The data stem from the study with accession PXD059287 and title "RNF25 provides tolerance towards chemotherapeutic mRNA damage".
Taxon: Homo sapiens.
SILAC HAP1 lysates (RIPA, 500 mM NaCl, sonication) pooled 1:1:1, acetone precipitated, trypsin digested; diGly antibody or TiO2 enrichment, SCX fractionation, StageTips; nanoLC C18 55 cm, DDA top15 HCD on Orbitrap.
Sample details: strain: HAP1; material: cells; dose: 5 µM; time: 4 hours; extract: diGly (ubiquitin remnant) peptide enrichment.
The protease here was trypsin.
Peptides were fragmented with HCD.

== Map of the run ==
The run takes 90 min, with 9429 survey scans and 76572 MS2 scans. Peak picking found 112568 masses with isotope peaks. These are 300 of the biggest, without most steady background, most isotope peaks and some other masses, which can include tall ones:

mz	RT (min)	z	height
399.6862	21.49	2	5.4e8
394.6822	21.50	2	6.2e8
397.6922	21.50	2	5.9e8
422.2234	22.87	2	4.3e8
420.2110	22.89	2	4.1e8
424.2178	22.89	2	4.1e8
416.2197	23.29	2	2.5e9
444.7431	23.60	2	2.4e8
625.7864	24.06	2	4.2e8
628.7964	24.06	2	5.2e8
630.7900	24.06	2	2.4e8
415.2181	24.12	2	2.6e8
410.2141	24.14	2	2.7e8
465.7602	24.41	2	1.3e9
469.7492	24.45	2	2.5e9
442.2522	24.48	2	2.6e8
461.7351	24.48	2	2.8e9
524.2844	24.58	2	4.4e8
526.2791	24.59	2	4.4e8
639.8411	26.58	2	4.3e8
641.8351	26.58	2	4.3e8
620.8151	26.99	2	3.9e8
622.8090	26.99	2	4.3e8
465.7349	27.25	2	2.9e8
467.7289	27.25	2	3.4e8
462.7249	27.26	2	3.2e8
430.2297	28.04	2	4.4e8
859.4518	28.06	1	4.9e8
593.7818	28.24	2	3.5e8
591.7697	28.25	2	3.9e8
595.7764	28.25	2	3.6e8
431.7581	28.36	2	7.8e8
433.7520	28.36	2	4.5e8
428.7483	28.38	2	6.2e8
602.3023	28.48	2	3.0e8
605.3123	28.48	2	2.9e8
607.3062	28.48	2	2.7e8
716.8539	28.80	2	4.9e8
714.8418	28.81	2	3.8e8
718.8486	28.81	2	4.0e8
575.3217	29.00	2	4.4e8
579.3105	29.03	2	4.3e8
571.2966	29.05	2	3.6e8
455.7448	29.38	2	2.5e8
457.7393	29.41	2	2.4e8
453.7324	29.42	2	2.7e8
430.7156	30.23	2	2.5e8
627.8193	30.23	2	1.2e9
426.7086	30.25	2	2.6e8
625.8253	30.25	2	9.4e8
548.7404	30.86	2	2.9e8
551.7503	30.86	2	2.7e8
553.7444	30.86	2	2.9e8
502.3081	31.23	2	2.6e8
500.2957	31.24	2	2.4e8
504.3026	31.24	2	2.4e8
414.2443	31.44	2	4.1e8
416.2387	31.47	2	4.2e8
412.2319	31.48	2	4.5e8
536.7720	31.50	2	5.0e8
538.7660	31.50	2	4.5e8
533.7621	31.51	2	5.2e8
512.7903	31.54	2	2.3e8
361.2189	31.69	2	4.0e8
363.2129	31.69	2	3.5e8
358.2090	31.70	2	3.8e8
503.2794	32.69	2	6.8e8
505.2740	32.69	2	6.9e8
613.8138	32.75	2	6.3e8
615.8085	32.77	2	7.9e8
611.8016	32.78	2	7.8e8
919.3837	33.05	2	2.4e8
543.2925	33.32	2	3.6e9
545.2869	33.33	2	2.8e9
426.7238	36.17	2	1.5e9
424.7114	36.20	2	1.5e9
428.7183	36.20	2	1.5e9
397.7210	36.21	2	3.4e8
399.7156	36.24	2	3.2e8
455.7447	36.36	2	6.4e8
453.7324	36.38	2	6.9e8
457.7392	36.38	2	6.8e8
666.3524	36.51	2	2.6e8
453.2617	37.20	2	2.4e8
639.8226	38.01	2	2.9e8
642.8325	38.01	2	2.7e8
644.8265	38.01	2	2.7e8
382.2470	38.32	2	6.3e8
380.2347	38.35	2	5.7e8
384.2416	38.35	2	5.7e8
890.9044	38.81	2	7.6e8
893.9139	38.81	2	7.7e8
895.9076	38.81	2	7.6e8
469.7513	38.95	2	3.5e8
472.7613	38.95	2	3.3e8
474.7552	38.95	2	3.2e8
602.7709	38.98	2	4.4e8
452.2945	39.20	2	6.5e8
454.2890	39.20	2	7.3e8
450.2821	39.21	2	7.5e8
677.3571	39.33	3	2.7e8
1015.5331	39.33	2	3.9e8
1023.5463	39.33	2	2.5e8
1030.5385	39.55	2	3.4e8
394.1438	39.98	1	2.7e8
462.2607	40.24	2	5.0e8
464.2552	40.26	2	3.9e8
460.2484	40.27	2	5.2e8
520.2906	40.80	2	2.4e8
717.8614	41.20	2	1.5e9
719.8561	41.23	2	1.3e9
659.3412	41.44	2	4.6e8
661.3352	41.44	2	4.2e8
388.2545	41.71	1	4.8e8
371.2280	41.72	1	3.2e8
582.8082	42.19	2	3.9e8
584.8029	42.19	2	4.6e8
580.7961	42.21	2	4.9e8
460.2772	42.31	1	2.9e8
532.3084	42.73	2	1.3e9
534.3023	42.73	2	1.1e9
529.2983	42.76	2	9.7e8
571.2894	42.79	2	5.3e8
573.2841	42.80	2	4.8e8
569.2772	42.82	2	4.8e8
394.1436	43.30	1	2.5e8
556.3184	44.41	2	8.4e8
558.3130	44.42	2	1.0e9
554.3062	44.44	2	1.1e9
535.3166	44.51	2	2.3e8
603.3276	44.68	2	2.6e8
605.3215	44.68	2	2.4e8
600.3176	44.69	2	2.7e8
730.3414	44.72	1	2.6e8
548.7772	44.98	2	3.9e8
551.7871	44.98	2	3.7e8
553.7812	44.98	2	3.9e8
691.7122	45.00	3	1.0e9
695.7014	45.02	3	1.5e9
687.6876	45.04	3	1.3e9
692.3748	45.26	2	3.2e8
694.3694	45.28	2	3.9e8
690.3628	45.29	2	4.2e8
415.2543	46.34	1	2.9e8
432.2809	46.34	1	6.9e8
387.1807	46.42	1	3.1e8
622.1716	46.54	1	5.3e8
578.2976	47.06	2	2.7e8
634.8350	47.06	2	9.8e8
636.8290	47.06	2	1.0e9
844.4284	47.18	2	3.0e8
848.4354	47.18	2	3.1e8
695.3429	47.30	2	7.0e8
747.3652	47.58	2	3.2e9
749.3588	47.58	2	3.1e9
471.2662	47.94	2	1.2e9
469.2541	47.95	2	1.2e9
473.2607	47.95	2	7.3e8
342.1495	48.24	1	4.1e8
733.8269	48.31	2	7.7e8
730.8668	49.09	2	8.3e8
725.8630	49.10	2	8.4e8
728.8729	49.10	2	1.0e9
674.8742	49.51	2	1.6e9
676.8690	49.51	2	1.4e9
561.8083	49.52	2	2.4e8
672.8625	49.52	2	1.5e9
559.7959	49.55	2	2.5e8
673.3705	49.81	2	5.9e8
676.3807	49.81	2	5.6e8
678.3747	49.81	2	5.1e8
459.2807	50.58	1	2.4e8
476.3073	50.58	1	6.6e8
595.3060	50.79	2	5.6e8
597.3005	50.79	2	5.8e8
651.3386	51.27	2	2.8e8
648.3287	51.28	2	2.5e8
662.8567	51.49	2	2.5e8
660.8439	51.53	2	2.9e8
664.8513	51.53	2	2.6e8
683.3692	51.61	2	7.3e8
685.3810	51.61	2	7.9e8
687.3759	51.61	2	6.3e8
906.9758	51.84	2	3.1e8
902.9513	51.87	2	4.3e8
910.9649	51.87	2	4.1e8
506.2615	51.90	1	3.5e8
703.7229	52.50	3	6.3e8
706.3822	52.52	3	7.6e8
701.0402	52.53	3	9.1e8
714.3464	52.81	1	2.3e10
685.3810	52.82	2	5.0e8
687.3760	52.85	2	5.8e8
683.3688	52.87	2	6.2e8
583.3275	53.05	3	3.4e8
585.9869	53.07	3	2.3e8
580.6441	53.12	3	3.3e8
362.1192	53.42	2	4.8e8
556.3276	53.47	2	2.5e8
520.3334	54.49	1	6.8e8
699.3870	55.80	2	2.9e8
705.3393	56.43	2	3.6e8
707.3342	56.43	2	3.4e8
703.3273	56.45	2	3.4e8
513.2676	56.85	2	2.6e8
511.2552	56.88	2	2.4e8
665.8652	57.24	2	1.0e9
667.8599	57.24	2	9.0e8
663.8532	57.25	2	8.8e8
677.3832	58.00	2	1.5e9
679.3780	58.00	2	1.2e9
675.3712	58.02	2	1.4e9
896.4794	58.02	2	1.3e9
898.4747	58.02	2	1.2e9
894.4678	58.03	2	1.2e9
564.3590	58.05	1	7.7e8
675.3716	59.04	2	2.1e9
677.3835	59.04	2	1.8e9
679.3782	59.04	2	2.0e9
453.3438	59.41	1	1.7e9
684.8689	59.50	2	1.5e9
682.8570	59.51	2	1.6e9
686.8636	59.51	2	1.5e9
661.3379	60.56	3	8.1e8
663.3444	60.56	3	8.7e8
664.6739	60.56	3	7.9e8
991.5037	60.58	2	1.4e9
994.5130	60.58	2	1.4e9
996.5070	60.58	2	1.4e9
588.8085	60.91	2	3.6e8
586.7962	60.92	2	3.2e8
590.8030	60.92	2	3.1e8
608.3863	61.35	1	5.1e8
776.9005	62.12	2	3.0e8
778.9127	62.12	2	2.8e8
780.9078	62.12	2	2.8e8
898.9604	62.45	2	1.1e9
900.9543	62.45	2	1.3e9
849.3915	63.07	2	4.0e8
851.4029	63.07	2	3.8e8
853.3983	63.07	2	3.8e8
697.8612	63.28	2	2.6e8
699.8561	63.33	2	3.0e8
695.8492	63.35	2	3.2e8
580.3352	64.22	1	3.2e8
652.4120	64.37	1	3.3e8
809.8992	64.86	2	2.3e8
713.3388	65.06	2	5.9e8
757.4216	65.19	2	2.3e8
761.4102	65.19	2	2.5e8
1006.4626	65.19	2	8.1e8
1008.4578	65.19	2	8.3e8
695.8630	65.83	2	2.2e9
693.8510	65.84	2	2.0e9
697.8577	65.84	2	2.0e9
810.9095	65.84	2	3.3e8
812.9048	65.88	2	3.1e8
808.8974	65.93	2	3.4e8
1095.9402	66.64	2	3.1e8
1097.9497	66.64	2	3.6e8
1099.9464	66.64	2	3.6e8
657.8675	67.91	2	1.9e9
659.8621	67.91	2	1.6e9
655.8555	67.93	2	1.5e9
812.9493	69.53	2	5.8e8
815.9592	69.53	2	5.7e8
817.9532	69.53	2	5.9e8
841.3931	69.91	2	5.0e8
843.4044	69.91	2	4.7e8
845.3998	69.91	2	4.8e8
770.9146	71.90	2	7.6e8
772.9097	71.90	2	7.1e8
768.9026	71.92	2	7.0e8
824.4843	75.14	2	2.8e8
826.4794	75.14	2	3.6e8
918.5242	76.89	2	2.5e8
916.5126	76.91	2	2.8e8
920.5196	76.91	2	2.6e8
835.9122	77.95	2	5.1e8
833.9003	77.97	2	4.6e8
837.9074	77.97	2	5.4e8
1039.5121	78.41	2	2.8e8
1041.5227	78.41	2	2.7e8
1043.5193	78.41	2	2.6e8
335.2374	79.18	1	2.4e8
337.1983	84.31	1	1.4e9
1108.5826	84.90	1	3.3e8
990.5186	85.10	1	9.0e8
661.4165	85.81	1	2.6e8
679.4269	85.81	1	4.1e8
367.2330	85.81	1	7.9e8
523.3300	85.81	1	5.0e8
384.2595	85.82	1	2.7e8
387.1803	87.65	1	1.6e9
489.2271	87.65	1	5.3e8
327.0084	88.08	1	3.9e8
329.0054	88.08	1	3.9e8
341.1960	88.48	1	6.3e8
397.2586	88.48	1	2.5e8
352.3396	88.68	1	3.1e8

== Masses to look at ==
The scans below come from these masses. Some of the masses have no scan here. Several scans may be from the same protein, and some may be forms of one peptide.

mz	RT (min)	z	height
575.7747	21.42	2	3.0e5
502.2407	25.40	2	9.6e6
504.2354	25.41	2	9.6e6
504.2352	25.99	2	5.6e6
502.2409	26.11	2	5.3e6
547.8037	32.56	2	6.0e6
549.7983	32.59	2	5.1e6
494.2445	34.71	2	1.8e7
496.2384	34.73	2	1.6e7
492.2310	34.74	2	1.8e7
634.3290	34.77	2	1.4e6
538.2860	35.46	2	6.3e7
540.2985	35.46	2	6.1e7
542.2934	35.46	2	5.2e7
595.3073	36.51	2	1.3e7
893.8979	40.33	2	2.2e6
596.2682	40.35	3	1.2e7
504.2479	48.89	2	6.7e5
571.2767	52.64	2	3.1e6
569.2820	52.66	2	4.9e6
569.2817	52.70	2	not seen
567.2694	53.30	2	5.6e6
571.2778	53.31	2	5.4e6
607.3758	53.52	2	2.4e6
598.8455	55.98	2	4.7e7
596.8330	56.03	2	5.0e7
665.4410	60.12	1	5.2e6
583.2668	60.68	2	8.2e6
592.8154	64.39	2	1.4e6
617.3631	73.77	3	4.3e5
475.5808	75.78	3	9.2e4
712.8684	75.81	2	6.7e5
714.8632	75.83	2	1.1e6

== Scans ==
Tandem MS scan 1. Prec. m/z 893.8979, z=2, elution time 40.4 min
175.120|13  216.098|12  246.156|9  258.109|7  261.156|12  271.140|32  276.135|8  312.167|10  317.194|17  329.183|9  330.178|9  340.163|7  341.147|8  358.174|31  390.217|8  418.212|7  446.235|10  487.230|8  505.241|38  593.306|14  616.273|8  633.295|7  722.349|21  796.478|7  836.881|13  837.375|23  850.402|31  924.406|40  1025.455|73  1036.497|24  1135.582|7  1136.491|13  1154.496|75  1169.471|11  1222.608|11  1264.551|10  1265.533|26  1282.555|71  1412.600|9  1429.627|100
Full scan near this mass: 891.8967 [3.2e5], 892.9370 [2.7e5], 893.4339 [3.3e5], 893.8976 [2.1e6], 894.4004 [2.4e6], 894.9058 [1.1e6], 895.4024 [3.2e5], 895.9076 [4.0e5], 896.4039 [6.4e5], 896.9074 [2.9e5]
ID: DK(gg)FQETSDEFEAAR
Confidence: 0.99
Peaks accounted for:
  1429.627 y12
  1154.496 y10
  1025.455 y9
  1282.555 y11
  924.406 y8
  505.241 b3
  358.174 b2
  1265.533 y11-NH3
  837.375 y7
  722.349 y6
  317.194 y3
  593.306 y5
  1136.491 y10-H2O
  175.120 y1
  446.235 y4
  1264.551 y11-H2O
  330.178 a2
  1412.600 y12-NH3
  246.156 y2
  616.273 b4-NH3
  276.135 internal FQ
  341.147 b2-NH3
  390.217 internal K(gg)F
  487.230 b3-H2O
  340.163 b2-H2O
  633.295 b4
  258.109 internal QE

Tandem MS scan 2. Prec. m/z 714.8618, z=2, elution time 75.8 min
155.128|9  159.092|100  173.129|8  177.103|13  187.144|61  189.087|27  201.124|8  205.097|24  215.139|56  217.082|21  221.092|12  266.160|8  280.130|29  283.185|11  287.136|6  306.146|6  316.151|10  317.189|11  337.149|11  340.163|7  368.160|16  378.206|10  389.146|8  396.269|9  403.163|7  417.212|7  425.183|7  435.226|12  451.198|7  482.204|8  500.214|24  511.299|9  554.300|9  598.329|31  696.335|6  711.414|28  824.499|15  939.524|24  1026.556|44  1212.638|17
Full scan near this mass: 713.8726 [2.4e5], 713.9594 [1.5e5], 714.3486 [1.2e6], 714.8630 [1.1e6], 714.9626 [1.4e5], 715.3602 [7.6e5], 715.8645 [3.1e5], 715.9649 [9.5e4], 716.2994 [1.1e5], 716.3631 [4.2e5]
ID: SEWSDLLSDLQK(+8)
Confidence: 0.99
Peaks accounted for:
  159.092 immonium W
  1026.556 y9
  598.329 y5
  711.414 y6
  189.087 a2
  939.524 y8
  217.082 b2
  1212.638 y10
  824.499 y7
  283.185 y2
  316.151 internal SDL
  396.269 y3
  511.299 y4
  155.128 y1
  266.160 y2-NH3
  173.129 internal LS-CO
  389.146 internal WSD
  201.124 internal LS
  403.163 b3

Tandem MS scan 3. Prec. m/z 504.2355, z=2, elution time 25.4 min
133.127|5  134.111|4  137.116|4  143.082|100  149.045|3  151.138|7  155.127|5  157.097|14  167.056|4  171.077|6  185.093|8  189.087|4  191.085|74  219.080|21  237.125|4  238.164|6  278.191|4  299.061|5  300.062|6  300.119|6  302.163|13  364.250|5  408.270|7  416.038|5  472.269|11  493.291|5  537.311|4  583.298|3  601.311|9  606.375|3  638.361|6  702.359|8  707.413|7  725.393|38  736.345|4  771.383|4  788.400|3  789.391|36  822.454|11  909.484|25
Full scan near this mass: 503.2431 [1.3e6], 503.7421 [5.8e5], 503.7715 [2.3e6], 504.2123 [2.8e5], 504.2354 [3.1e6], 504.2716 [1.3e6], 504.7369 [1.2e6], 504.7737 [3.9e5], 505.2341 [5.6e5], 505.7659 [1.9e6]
ID: SMSTEGLM(ox)K(+8)
Confidence: 0.99
Peaks accounted for:
  191.085 a2
  725.393 y7-CH4SO
  789.391 y7
  219.080 b2
  302.163 y2
  472.269 y4
  601.311 y5
  702.359 y6
  408.270 y4-CH4SO
  638.361 y6-CH4SO
  238.164 y2-CH4SO
  155.127 y1
  137.116 y1-H2O
  537.311 y5-CH4SO
  771.383 y7-H2O
  583.298 y5-H2O

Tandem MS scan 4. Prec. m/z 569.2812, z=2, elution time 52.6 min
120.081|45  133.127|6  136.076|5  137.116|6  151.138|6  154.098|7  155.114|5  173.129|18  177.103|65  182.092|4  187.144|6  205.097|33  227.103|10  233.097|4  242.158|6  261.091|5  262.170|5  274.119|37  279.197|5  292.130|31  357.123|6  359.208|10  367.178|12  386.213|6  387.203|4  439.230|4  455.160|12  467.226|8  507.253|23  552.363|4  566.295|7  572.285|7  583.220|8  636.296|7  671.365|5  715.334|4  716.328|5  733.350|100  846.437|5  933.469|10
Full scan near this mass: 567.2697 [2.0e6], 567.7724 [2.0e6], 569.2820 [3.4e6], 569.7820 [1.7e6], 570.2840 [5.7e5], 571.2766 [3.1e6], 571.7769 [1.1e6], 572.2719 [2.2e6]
ID: GFSIPEC[+125.0477]QK[+4.0251]
Confidence: 0.90
Peaks accounted for:
  733.350 y5
  177.103 a2
  120.081 immonium F
  274.119 b3-H2O
  205.097 b2
  292.130 b3
  507.253 y3
  367.178 y5^2
  455.160 internal PEC[+125.0477]
  933.469 y7
  227.103 internal PE
  583.220 internal PEC[+125.0477]Q
  636.296 y4
  133.127 y1-H2O
  357.123 internal C[+125.0477]Q
  151.138 y1
  279.197 y2
  846.437 y6
  716.328 y5-NH3
  262.170 y2-NH3
  715.334 y5-H2O
  387.203 b4-H2O

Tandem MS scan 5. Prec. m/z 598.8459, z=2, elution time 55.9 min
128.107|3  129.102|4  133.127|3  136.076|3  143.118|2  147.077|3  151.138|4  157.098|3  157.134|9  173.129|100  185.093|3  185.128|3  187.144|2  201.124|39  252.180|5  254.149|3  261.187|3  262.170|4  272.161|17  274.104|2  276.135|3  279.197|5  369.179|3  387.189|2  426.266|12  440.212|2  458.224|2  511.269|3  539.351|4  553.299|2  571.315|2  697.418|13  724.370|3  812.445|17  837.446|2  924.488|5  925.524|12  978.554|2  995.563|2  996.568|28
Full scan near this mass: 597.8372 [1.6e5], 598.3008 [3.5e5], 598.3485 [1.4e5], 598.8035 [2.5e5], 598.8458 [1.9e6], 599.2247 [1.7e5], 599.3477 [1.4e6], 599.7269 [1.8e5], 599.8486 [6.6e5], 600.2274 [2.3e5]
ID: TVALDGTLFQK(+4)
Confidence: 0.99
Peaks accounted for:
  173.129 a2
  201.124 b2
  996.568 y9
  812.445 y7
  272.161 b3
  697.418 y6
  925.524 y8
  426.266 y3
  157.134 internal AL-CO
  279.197 y2
  151.138 y1
  262.170 y2-NH3
  539.351 y4
  276.135 internal FQ
  185.128 internal AL
  261.187 y2-H2O
  254.149 b3-H2O
  133.127 y1-H2O
  387.189 internal LDGT
  274.104 internal DGT
  978.554 y9-H2O

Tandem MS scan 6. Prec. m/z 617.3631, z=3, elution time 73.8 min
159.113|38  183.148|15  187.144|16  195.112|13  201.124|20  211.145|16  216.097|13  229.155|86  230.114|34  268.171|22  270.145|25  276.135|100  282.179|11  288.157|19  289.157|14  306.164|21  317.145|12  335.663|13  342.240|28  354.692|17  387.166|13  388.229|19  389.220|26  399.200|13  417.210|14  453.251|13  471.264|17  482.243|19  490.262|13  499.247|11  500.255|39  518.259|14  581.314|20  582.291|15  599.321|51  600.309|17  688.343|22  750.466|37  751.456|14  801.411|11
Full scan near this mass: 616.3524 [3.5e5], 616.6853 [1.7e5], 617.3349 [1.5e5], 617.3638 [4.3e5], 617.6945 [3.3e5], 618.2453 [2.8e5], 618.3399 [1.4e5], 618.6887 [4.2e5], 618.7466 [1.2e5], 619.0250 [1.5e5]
ID: unidentified

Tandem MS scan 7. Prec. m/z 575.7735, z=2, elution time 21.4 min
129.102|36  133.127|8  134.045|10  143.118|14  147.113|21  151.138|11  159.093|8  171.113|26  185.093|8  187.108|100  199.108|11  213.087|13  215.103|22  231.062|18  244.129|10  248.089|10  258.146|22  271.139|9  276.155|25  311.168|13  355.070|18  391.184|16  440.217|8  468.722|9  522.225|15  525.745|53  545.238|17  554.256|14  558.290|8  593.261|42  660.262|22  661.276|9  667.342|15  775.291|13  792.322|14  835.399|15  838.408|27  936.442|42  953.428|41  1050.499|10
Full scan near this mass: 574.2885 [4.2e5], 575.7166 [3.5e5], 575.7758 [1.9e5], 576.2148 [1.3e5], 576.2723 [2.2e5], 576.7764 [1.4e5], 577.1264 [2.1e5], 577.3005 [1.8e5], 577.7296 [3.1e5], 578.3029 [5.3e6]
ID: DVTK(gg)AMDEK
Confidence: 0.99
Peaks accounted for:
  187.108 a2
  936.442 y7
  593.261 y5
  129.102 y1-H2O
  276.155 y2
  215.103 b2
  258.146 y2-H2O
  147.113 y1
  391.184 y3
  835.399 y6
  522.225 y4
  468.722 y7^2
  271.139 b4-NH3^2
  558.290 b4

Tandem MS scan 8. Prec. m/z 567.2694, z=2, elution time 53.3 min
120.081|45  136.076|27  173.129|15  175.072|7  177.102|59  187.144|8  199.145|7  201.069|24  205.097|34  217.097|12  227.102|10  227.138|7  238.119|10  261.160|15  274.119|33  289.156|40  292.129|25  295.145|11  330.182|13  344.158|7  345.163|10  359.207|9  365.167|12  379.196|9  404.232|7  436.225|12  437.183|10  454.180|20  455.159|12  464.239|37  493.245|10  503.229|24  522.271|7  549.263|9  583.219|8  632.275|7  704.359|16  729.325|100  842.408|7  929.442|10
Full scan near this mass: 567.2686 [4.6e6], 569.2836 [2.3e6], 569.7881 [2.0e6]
Compared with scan 4, the neutral mass is about 4.02 Da lighter. Shared peaks include that scan's b2 and b3. Moved by the same mass, divided by the ion's charge: scan 4's y3 to 503.229, y4 to 632.275, y5 to 729.325, y5^2 to 365.167, y6 to 842.408.
ID: GFSIPEC[+125.0477]QK
Confidence: 0.90
Peaks accounted for:
  729.325 y5
  177.102 a2
  120.081 immonium F
  205.097 b2
  274.119 b3-H2O
  292.129 b3
  503.229 y3
  455.159 internal PEC[+125.0477]
  365.167 y5^2
  929.442 y7
  227.102 internal PE
  583.219 internal PEC[+125.0477]Q
  842.408 y6
  632.275 y4

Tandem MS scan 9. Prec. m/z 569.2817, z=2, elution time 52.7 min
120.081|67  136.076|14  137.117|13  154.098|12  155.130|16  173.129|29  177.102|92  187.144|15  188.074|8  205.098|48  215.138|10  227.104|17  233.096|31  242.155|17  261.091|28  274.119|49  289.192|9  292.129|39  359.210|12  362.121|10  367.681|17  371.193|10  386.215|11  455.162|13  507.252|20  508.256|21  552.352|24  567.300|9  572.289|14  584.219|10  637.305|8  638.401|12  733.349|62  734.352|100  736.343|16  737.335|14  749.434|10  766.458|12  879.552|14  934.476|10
ID: GFSIPEC[+125.0477]QK[+4.0251]
Confidence: 0.40
Also possible: other - 0.60
Peaks accounted for:
  177.102 a2
  120.081 immonium F
  733.349 y5
  274.119 b3-H2O
  205.098 b2
  292.129 b3
  507.252 y3
  455.162 internal PEC[+125.0477]

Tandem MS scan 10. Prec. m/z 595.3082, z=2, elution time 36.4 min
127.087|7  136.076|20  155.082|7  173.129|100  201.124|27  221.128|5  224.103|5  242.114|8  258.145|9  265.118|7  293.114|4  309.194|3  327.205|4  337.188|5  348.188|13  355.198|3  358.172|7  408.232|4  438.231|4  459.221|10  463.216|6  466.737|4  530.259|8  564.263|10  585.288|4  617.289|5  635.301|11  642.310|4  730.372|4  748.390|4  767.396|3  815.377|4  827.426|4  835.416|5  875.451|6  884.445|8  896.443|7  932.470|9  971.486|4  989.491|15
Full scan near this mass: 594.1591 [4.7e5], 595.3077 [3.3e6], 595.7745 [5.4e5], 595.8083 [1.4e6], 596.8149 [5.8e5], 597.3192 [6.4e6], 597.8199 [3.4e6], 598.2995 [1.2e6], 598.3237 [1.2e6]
ID: SLGPSLATDK(gg)S
Confidence: 0.99
Peaks accounted for:
  173.129 a2
  201.124 b2
  989.491 y9
  348.188 y2
  635.301 y5
  564.263 y4
  459.221 internal TDK(gg)
  932.470 y8
  258.145 b3
  242.114 internal GPS
  530.259 internal ATDK(gg)
  127.087 internal GP-CO
  155.082 internal GP
  358.172 internal DK(gg)
  463.216 y3
  224.103 internal GPS-H2O
  835.416 y7
  337.188 b4-H2O
  617.289 y5-H2O
  971.486 y9-H2O
  466.737 y8^2
  748.390 y6
  585.288 internal PSLATD
  730.372 y6-H2O
  327.205 a4
  355.198 b4

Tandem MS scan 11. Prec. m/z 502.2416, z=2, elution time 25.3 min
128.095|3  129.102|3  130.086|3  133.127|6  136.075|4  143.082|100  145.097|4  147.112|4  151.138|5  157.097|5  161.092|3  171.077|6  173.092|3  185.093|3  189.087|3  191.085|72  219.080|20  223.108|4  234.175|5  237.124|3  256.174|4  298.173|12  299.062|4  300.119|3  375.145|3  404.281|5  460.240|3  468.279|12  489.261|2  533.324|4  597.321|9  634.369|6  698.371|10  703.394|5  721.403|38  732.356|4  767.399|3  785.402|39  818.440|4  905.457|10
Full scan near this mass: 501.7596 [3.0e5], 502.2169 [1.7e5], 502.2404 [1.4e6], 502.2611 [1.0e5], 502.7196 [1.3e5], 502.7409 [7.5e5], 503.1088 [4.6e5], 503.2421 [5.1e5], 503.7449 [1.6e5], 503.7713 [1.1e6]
Relative to scan 3, the neutral mass is about 3.99 Da lighter. The peaks in common include scan 3's b2. Moved by the same mass: scan 3's y1 to 151.138, y2 to 298.173, y4 to 468.279, y5 to 597.321, y6 to 698.371.
ID: SMSTEGLM(ox)K(+4)
Confidence: 0.99
Peaks accounted for:
  191.085 a2
  785.402 y7
  721.403 y7-CH4SO
  219.080 b2
  298.173 y2
  468.279 y4
  698.371 y6
  597.321 y5
  634.369 y6-CH4SO
  171.077 internal ST-H2O
  133.127 y1-H2O
  404.281 y4-CH4SO
  151.138 y1
  234.175 y2-CH4SO
  533.324 y5-CH4SO
  189.087 internal ST
  161.092 internal ST-CO

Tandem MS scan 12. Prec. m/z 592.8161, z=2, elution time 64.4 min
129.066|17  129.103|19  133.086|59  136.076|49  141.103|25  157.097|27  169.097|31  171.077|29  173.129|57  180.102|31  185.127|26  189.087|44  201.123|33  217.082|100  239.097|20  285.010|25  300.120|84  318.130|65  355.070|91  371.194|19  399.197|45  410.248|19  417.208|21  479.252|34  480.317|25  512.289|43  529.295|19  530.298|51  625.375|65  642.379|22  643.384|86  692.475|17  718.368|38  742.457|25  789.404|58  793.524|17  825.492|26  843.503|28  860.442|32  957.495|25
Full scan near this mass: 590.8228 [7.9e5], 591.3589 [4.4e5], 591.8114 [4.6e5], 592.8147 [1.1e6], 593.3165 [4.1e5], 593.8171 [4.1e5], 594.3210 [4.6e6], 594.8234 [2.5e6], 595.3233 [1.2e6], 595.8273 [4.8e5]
ID: VGAPAAGMNAAVR
Confidence: 0.99
Peaks accounted for:
  789.404 y8
  718.368 y7
  479.252 y10^2
  860.442 y9
  157.097 b2
  957.495 y10
  129.103 a2

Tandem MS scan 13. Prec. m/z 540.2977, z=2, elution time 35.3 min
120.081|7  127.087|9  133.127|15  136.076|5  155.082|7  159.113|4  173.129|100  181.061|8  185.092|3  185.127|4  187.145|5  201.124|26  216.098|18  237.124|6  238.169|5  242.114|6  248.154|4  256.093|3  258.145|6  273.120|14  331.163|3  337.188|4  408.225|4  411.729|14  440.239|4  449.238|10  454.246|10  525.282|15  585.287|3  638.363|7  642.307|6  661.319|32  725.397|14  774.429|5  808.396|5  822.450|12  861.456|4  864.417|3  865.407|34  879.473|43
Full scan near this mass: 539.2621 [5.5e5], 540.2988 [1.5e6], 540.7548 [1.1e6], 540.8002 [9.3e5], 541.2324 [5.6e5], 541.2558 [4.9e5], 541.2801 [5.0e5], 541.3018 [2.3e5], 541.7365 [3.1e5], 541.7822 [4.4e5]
Relative to scan 10, the neutral mass is about 110.02 Da lighter. Recurring here: scan 10's b2 and b3. Shifted by that mass: that scan's y2 to 238.169, y4 to 454.246, y5 to 525.282, y6 to 638.363, y7 to 725.397.
ID: SLGPSLATDK(+4)S
Confidence: 0.99
Peaks accounted for:
  173.129 a2
  879.473 y9
  201.124 b2
  525.282 y5
  725.397 y7
  411.729 y8^2
  822.450 y8
  454.246 y4
  127.087 internal GP-CO
  638.363 y6
  155.082 internal GP
  242.114 internal GPS
  258.145 b3
  238.169 y2
  248.154 internal DK(+4)
  861.456 y9-H2O
  440.239 y9^2
  185.127 internal LA
  337.188 b4-H2O
  585.287 internal PSLATD
  185.092 internal PS

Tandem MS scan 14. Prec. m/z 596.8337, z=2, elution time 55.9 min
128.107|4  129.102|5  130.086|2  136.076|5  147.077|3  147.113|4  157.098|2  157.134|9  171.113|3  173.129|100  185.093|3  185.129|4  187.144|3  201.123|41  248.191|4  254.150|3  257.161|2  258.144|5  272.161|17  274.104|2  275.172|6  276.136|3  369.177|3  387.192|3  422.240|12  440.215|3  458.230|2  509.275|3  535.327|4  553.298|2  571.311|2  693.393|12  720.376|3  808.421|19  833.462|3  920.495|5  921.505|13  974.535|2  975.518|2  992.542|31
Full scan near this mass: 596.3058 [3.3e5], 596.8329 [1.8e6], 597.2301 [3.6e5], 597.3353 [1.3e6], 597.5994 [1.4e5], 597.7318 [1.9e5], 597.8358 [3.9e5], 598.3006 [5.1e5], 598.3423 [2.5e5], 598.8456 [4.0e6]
Relative to scan 5, the neutral mass is about 4.02 Da lighter. Recurring here: scan 5's b2 and b3. Moved by the same mass: that scan's y1 to 147.113, y2 to 275.172, y3 to 422.240, y4 to 535.327, y6 to 693.393.
ID: TVALDGTLFQK
Confidence: 0.99
Peaks accounted for:
  173.129 a2
  201.123 b2
  992.542 y9
  808.421 y7
  272.161 b3
  921.505 y8
  693.393 y6
  422.240 y3
  157.134 internal AL-CO
  275.172 y2
  129.102 y1-H2O
  258.144 y2-NH3
  147.113 y1
  535.327 y4
  185.129 internal AL
  254.150 b3-H2O
  276.136 internal FQ
  171.113 internal VA
  257.161 y2-H2O
  975.518 y9-NH3
  974.535 y9-H2O
  274.104 internal DGT
  130.086 y1-NH3

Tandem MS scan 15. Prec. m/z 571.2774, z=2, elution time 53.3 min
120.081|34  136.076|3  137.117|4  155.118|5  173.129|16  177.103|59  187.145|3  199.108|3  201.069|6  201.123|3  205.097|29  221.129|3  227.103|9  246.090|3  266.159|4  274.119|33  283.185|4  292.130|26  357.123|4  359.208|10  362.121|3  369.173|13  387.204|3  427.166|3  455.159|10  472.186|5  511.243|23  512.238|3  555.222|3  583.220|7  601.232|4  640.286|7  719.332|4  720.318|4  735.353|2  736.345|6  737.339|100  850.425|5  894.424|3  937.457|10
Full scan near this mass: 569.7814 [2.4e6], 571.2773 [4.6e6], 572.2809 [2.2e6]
Against scan 8, the neutral mass is about 8.02 Da heavier. The peaks in common include scan 8's b2 and b3. Shifted by that mass, divided by the ion's charge: scan 8's y3 to 511.243, y4 to 640.286, y5 to 737.339, y5^2 to 369.173, y6 to 850.425.
ID: GFSIPEC[+125.0477]QK[+8.0142]
Confidence: 0.90
Peaks accounted for:
  737.339 y5
  177.103 a2
  120.081 immonium F
  274.119 b3-H2O
  205.097 b2
  292.130 b3
  511.243 y3
  173.129 internal SI-CO
  369.173 y5^2
  455.159 internal PEC[+125.0477]
  937.457 y7
  227.103 internal PE
  583.220 internal PEC[+125.0477]Q
  640.286 y4
  850.425 y6
  357.123 internal C[+125.0477]Q
  137.117 y1-H2O
  720.318 y5-NH3
  283.185 y2
  266.159 y2-NH3
  719.332 y5-H2O
  387.204 b4-H2O
  199.108 internal PE-CO
  201.123 internal SI

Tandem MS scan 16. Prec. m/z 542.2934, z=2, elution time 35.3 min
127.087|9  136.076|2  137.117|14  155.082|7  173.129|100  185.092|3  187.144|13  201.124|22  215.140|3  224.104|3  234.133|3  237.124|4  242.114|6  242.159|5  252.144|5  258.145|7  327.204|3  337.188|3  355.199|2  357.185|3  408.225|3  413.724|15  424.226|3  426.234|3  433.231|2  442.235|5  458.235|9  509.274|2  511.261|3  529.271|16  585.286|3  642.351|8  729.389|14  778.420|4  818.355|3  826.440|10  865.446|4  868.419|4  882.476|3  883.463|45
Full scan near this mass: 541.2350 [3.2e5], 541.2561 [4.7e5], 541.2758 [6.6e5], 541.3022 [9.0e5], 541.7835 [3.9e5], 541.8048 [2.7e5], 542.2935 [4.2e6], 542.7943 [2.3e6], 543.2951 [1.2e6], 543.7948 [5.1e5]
Against scan 13, this peptide measures about 3.99 Da heavier. The peaks in common include scan 13's b2 and b3. Shifted by that mass: that scan's y2 to 242.159, y4 to 458.235, y5 to 529.271, y6 to 642.351, y7 to 729.389.
ID: SLGPSLATDK(+8)S
Confidence: 0.99
Peaks accounted for:
  173.129 a2
  883.463 y9
  201.124 b2
  529.271 y5
  413.724 y8^2
  729.389 y7
  826.440 y8
  458.235 y4
  127.087 internal GP-CO
  642.351 y6
  155.082 internal GP
  258.145 b3
  242.114 internal GPS
  242.159 y2
  252.144 internal DK(+8)
  442.235 b5
  865.446 y9-H2O
  357.185 y3
  337.188 b4-H2O
  185.092 internal PS
  585.286 internal PSLATD
  327.204 a4
  224.104 internal GPS-H2O
  511.261 y5-H2O
  424.226 internal ATDK(+8)
  355.199 b4
  433.231 y9-H2O^2

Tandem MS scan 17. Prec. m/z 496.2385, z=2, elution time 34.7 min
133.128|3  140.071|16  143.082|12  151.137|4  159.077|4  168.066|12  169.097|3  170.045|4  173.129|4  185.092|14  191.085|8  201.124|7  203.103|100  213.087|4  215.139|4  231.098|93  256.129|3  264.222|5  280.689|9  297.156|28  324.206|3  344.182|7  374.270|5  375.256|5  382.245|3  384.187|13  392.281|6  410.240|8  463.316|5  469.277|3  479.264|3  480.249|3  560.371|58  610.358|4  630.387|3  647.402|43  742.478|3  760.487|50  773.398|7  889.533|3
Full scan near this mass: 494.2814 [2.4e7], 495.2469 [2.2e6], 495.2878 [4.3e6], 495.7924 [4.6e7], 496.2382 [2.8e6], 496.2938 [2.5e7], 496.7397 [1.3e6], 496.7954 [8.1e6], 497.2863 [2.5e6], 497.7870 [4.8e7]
ID: SMSTEGLMK(+8)
Confidence: 0.30
Also possible: other - 0.70
Peaks accounted for:
  191.085 a2
  773.398 y7

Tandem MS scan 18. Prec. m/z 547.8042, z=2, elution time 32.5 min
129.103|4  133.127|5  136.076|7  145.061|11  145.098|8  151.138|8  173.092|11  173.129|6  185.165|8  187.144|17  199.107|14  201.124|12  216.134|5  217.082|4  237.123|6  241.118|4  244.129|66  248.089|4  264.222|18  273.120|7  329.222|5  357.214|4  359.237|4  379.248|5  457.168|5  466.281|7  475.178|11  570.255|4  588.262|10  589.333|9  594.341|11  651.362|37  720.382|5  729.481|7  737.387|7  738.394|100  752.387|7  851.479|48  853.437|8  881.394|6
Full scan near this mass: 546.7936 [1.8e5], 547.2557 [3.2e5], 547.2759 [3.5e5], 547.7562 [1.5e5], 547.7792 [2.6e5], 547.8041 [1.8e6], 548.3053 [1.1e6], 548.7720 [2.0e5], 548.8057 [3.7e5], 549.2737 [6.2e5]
ID: SGVISGGASDLK(+4)
Confidence: 0.99
Peaks accounted for:
  738.394 y8
  244.129 b3
  851.479 y9
  651.362 y7
  264.222 y2
  201.124 internal IS
  145.061 b2
  594.341 y6
  151.138 y1
  273.120 internal SGGA
  466.281 y4
  173.129 internal IS-CO
  133.127 y1-H2O
  379.248 y3
  720.382 y8-H2O
  216.134 a3
  329.222 a4
  357.214 b4

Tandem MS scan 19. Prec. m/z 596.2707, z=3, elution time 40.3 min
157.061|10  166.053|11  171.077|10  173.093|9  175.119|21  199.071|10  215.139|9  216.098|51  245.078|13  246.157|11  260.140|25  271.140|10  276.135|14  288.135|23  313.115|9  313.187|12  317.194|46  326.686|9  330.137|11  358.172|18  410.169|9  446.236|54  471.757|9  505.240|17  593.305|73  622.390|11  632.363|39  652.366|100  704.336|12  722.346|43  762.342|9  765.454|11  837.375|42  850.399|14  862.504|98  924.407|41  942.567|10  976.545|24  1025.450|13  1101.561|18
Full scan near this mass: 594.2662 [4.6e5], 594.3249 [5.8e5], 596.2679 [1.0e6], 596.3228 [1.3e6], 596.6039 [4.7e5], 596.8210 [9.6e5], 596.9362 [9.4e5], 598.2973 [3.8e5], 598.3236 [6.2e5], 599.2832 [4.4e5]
Same neutral mass as scan 1, at another charge and at about the same time. The peaks in common include that scan's y2, y3, y4, y5, y6, y7, y8 and y9.
ID: DK(gg)FQETSDEFEAAR
Confidence: 0.99
Peaks accounted for:
  593.305 y5
  446.236 y4
  317.194 y3
  722.346 y6
  837.375 y7
  924.407 y8
  175.119 y1
  358.172 b2
  505.240 b3
  276.135 internal FQ
  1025.450 y9
  245.078 internal DE
  704.336 y6-H2O
  246.157 y2
  171.077 b2-NH3^2
  762.342 b5

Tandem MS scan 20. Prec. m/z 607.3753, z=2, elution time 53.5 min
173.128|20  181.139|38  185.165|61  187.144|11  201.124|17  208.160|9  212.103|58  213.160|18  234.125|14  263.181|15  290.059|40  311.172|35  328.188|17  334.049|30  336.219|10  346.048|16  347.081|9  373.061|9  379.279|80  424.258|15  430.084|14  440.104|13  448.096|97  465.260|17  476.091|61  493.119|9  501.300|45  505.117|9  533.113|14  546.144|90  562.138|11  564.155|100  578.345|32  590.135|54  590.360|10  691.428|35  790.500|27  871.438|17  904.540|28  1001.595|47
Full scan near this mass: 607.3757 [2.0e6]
ID: IVPNVLLEQGK(+4)
Confidence: 0.99
Peaks accounted for:
  185.165 a2
  1001.595 y9
  501.300 y9^2
  311.172 internal VPN
  691.428 y6
  578.345 y5
  904.540 y8
  790.500 y7
  213.160 b2
  465.260 y4
  424.258 b4
  336.219 y3
  208.160 y2

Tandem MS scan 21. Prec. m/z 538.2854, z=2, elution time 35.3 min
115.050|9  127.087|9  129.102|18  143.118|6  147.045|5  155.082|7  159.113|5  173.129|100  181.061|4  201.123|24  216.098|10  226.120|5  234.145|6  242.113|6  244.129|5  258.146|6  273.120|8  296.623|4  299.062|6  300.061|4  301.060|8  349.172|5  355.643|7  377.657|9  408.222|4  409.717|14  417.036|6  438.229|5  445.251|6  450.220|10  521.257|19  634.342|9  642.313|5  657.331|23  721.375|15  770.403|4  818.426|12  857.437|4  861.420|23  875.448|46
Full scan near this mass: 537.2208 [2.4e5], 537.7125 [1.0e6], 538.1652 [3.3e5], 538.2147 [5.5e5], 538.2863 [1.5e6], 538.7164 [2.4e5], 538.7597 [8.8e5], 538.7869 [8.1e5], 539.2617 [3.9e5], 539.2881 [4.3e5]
Relative to scan 13, this peptide measures about 4.02 Da lighter. Recurring here: that scan's b2 and b3. Shifted by that mass: scan 13's y2 to 234.145, y4 to 450.220, y5 to 521.257, y6 to 634.342, y7 to 721.375.
ID: SLGPSLATDKS
Confidence: 0.99
Peaks accounted for:
  173.129 a2
  875.448 y9
  201.123 b2
  521.257 y5
  721.375 y7
  409.717 y8^2
  818.426 y8
  450.220 y4
  127.087 internal GP-CO
  634.342 y6
  155.082 internal GP
  258.146 b3
  242.113 internal GPS
  234.145 y2
  244.129 internal DK
  438.229 y9^2
  349.172 y3
  857.437 y9-H2O

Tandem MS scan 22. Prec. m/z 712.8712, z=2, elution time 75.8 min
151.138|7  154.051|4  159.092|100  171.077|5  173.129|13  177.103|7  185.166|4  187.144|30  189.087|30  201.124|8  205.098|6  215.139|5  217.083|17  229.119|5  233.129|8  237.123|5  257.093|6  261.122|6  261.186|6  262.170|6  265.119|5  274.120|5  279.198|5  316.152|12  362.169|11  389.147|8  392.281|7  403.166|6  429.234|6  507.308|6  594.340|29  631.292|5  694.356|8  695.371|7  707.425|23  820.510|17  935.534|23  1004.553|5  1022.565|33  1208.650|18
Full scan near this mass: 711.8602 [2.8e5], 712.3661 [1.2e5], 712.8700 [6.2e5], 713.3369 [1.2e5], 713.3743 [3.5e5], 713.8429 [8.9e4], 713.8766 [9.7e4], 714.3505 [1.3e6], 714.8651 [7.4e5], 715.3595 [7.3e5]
Compared with scan 2, the neutral mass is about 3.98 Da lighter. Shared peaks include scan 2's b2 and b3. Shifted by that mass: scan 2's y2 to 279.198, y3 to 392.281, y4 to 507.308, y5 to 594.340, y6 to 707.425.
ID: SEWSDLLSDLQK(+4)
Confidence: 0.90
Peaks accounted for:
  159.092 immonium W
  1022.565 y9
  189.087 a2
  594.340 y5
  707.425 y6
  935.534 y8
  1208.650 y10
  217.083 b2
  820.510 y7
  173.129 internal LS-CO
  316.152 internal SDL
  201.124 internal LS
  389.147 internal WSD
  392.281 y3
  151.138 y1
  403.166 b3
  262.170 y2-NH3
  429.234 internal SDLL
  507.308 y4
  261.186 y2-H2O
  279.198 y2
  229.119 internal DL
  1004.553 y9-H2O
  274.120 internal WS

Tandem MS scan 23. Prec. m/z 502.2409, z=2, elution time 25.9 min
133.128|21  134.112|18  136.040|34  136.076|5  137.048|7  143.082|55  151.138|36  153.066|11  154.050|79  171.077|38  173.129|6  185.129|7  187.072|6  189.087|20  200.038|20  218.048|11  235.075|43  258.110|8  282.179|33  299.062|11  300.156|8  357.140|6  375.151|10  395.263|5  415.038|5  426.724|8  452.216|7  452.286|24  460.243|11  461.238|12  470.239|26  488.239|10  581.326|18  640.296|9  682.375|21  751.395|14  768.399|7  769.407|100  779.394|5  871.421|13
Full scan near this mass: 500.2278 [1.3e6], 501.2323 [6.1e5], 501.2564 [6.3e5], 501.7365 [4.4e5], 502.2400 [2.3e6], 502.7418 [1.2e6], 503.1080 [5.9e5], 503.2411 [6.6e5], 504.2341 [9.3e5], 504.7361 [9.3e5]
ID: SM(ox)STEGLMK(+4)
Confidence: 0.99
Peaks accounted for:
  769.407 y7
  235.075 b2
  171.077 b2-CH4SO
  151.138 y1
  282.179 y2
  470.239 parent-CH4SO^2
  452.286 y4
  682.375 y6
  133.128 y1-H2O
  134.112 y1-NH3
  581.326 y5
  751.395 y7-H2O
  375.151 internal STEG
  258.110 b3-CH4SO
  300.156 internal EGL
  395.263 y3

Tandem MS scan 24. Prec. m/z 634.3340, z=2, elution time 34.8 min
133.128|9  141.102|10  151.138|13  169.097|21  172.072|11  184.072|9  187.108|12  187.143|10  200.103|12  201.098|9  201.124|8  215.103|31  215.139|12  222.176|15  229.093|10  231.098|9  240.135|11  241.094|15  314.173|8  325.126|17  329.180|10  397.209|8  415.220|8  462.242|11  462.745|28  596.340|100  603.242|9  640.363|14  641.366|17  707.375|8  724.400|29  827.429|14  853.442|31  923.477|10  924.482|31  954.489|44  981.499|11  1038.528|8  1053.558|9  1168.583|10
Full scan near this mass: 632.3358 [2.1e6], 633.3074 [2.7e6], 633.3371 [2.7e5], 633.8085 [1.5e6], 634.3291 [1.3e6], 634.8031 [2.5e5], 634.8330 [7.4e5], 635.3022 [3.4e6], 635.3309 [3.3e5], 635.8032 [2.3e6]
ID: VDVTEQPGLSGR(+10)
Confidence: 0.99
Peaks accounted for:
  596.340 y6
  954.489 y9
  215.103 b2
  853.442 y8
  724.400 y7
  187.108 a2
  1168.583 y11
  329.180 y3
  231.098 internal TE
  1053.558 y10
  314.173 b3
  201.124 internal VT
  397.209 b4-H2O
  415.220 b4
  707.375 y7-NH3

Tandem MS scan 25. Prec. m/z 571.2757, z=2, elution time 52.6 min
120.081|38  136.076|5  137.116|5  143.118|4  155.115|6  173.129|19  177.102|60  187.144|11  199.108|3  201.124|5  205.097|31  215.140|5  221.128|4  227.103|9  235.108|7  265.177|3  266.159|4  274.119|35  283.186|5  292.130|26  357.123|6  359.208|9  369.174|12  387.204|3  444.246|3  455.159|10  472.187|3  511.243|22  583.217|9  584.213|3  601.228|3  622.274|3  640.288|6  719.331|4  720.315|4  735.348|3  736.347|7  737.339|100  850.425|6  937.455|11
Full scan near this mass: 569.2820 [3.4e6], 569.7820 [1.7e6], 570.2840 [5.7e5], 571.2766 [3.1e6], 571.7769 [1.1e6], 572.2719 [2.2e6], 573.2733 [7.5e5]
The same precursor as scan 15. The peaks in common include scan 15's b3, y2, y3, y4, y5, y5^2, y6 and y7.
ID: GFSIPEC[+125.0477]QK[+8.0142]
Confidence: 0.90
Peaks accounted for:
  737.339 y5
  177.102 a2
  120.081 immonium F
  274.119 b3-H2O
  205.097 b2
  292.130 b3
  511.243 y3
  173.129 internal SI-CO
  369.174 y5^2
  937.455 y7
  455.159 internal PEC[+125.0477]
  583.217 internal PEC[+125.0477]Q
  227.103 internal PE
  235.108 internal FS
  640.288 y4
  850.425 y6
  357.123 internal C[+125.0477]Q
  137.116 y1-H2O
  283.186 y2
  201.124 internal SI
  266.159 y2-NH3
  720.315 y5-NH3
  719.331 y5-H2O
  622.274 y4-H2O
  387.204 b4-H2O
  199.108 internal PE-CO
  265.177 y2-H2O

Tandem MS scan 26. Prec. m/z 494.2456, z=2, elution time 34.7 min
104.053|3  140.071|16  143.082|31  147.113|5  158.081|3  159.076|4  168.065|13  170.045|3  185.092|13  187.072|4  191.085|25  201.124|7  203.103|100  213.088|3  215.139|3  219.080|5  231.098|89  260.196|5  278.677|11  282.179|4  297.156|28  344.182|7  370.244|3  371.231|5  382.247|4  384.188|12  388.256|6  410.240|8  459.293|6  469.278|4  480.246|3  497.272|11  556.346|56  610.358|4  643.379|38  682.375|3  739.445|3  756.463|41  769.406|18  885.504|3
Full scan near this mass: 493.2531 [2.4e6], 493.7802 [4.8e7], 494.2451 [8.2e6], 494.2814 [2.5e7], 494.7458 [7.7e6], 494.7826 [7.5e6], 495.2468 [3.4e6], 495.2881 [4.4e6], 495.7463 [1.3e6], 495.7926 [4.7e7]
ID: SMSTEGLMK(+4)
Confidence: 0.25
Also possible: other - 0.75
Peaks accounted for:
  191.085 a2
  769.406 y7
  219.080 b2
  282.179 y2
  104.053 immonium M
  682.375 y6

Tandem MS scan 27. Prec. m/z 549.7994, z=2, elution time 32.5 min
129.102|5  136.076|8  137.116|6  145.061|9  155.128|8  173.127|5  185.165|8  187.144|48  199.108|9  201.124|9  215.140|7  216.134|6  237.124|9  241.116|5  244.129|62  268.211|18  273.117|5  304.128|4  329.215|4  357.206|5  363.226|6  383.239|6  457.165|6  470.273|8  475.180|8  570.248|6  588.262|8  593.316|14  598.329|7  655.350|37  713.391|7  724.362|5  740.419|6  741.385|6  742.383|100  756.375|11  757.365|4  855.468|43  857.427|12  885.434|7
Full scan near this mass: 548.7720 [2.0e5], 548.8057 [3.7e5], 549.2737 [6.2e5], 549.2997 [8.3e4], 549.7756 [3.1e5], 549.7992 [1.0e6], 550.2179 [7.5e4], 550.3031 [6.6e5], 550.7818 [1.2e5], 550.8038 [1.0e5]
Compared with scan 18, the neutral mass is about 3.99 Da heavier. Recurring here: scan 18's b2 and b3. Shifted by that mass: scan 18's y1 to 155.128, y2 to 268.211, y3 to 383.239, y4 to 470.273, y6 to 598.329.
ID: SGVISGGASDLK(+8)
Confidence: 0.99
Peaks accounted for:
  742.383 y8
  244.129 b3
  855.468 y9
  655.350 y7
  268.211 y2
  201.124 internal IS
  145.061 b2
  470.273 y4
  155.128 y1
  598.329 y6
  383.239 y3
  137.116 y1-H2O
  216.134 a3
  173.127 internal IS-CO
  273.117 internal SGGA

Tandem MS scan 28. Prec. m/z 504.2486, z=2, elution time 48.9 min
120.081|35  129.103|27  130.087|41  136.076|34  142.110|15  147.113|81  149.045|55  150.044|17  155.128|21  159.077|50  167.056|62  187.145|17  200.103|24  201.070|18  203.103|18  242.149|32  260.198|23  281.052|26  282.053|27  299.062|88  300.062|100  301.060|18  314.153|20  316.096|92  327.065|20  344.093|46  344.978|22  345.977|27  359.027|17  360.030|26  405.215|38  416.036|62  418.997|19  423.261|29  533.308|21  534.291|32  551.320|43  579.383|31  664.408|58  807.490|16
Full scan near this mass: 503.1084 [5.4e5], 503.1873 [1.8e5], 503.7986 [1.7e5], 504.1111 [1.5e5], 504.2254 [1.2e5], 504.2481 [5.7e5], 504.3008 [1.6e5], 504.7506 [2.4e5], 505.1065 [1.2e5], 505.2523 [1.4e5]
ID: DC[+125.0477]IQYIK
Confidence: 0.90
Peaks accounted for:
  316.096 a2
  147.113 y1
  664.408 y5
  344.093 b2
  551.320 y4
  130.087 y1-NH3
  405.215 internal IQY
  136.076 immonium Y
  534.291 y4-NH3
  423.261 y3
  129.103 y1-H2O
  260.198 y2
  533.308 y4-H2O

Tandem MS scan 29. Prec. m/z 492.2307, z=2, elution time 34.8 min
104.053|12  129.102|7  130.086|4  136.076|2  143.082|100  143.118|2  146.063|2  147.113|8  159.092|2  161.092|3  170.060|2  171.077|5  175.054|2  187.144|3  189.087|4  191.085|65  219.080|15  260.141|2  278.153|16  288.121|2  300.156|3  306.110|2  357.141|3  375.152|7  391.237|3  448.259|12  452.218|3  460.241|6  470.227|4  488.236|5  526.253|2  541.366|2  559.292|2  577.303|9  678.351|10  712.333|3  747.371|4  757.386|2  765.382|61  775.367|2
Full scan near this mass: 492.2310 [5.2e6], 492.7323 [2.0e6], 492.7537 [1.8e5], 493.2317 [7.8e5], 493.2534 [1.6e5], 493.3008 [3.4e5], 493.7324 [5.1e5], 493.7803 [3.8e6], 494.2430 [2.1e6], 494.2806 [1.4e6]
Relative to scan 11, the neutral mass is about 20.02 Da lighter. Recurring here: scan 11's b2. Shifted by that mass: that scan's y2 to 278.153, y4 to 448.259, y5 to 577.303, y6 to 678.351, y7 to 765.382.
ID: SMSTEGLMK
Confidence: 0.99
Peaks accounted for:
  191.085 a2
  765.382 y7
  278.153 y2
  219.080 b2
  104.053 immonium M
  448.259 y4
  678.351 y6
  577.303 y5
  147.113 y1
  129.102 y1-H2O
  375.152 internal STEG
  171.077 internal ST-H2O
  189.087 internal ST
  130.086 y1-NH3
  747.371 y7-H2O
  300.156 internal EGL
  391.237 y3
  161.092 internal ST-CO
  288.121 internal TEG
  306.110 b3
  260.141 y2-H2O
  559.292 y5-H2O

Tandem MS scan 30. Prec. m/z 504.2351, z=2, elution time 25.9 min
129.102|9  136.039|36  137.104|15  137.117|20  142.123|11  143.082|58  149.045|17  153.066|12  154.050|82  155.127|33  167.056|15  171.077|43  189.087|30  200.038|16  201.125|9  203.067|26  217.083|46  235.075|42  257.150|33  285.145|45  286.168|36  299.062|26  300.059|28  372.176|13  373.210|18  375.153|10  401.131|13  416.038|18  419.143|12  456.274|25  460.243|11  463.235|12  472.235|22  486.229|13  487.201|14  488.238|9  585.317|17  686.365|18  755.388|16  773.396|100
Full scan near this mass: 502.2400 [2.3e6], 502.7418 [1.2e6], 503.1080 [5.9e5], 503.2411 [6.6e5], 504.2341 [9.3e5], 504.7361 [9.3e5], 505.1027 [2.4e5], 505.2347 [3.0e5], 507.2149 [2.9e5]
Against scan 23, this peptide measures about 3.99 Da heavier. The peaks in common include that scan's b2. Shifted by that mass: that scan's y1 to 155.127, y2 to 286.168, y4 to 456.274, y5 to 585.317, y6 to 686.365.
ID: SM(ox)STEGLMK(+8)
Confidence: 0.99
Peaks accounted for:
  773.396 y7
  171.077 b2-CH4SO
  235.075 b2
  286.168 y2
  155.127 y1
  456.274 y4
  472.235 parent-CH4SO^2
  137.117 y1-H2O
  686.365 y6
  585.317 y5
  755.388 y7-H2O
  375.153 internal STEG

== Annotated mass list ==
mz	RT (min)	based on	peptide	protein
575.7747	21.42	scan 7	DVTK(gg)AMDEK	PFKM
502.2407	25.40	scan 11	SMSTEGLM(ox)K(+4)	CS
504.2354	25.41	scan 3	SMSTEGLM(ox)K(+8)	CS
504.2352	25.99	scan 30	SM(ox)STEGLMK(+8)	CS
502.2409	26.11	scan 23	SM(ox)STEGLMK(+4)	CS
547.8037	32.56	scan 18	SGVISGGASDLK(+4)	SMC1A
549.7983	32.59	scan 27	SGVISGGASDLK(+8)	SMC1A
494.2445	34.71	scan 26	SMSTEGLMK(+4) (only a guess)	CS, if the peptide is right
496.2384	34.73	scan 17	SMSTEGLMK(+8) (only a guess)	CS, if the peptide is right
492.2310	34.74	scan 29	SMSTEGLMK	CS
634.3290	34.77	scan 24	VDVTEQPGLSGR(+10)	TMX1
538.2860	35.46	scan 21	SLGPSLATDKS	TMX1
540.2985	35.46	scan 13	SLGPSLATDK(+4)S	TMX1
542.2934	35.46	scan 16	SLGPSLATDK(+8)S	TMX1
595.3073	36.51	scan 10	SLGPSLATDK(gg)S	TMX1
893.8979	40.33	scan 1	DK(gg)FQETSDEFEAAR	SMC1A
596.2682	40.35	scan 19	DK(gg)FQETSDEFEAAR	SMC1A
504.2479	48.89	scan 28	DC[+125.0477]IQYIK	SMC1A
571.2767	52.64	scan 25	GFSIPEC[+125.0477]QK[+8.0142]	CS
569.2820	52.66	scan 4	GFSIPEC[+125.0477]QK[+4.0251]	CS
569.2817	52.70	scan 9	GFSIPEC[+125.0477]QK[+4.0251] (only a guess)	CS, if the peptide is right
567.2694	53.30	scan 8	GFSIPEC[+125.0477]QK	CS
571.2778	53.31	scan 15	GFSIPEC[+125.0477]QK[+8.0142]	CS
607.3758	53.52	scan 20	IVPNVLLEQGK(+4)	CS
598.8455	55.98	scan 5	TVALDGTLFQK(+4)	SMC1A
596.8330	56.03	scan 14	TVALDGTLFQK	SMC1A
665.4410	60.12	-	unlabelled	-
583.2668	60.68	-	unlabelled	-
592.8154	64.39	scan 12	VGAPAAGMNAAVR	PFKM (or a close relative)
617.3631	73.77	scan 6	unlabelled	-
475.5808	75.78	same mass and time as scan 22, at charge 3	SEWSDLLSDLQK(+4)	PFKM
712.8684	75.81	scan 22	SEWSDLLSDLQK(+4)	PFKM
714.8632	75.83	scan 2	SEWSDLLSDLQK(+8)	PFKM

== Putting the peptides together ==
- Scans 1, 5, 14, 18, 19, 27 and 28: 4 peptides of Structural maintenance of chromosomes protein 1A (SMC1A, Q14683). These scans cover residues 555-561, 638-660 and 1036-1049 of its 1233 residues.
- Scans 2, 7, 12 and 22: 3 peptides of ATP-dependent 6-phosphofructokinase, muscle type (PFKM, P08237). These scans cover residues 130-141, 357-365 and 408-420 of its 780 residues. 1 of the peptides could also come from a close relative.
- Scans 3, 4, 8, 11, 15, 20, 23, 25, 29 and 30: 3 peptides of Citrate synthase, mitochondrial (CS, O75390). These scans cover residues 95-103, 383-393 and 451-459 of its 466 residues. Scans 9, 17 and 26 may belong here too.
- Scans 10, 13, 16, 21 and 24: 2 peptides of Thioredoxin-related transmembrane protein 1 (TMX1, Q9H3N1). These scans cover residues 83-94 and 270-280 of its 280 residues.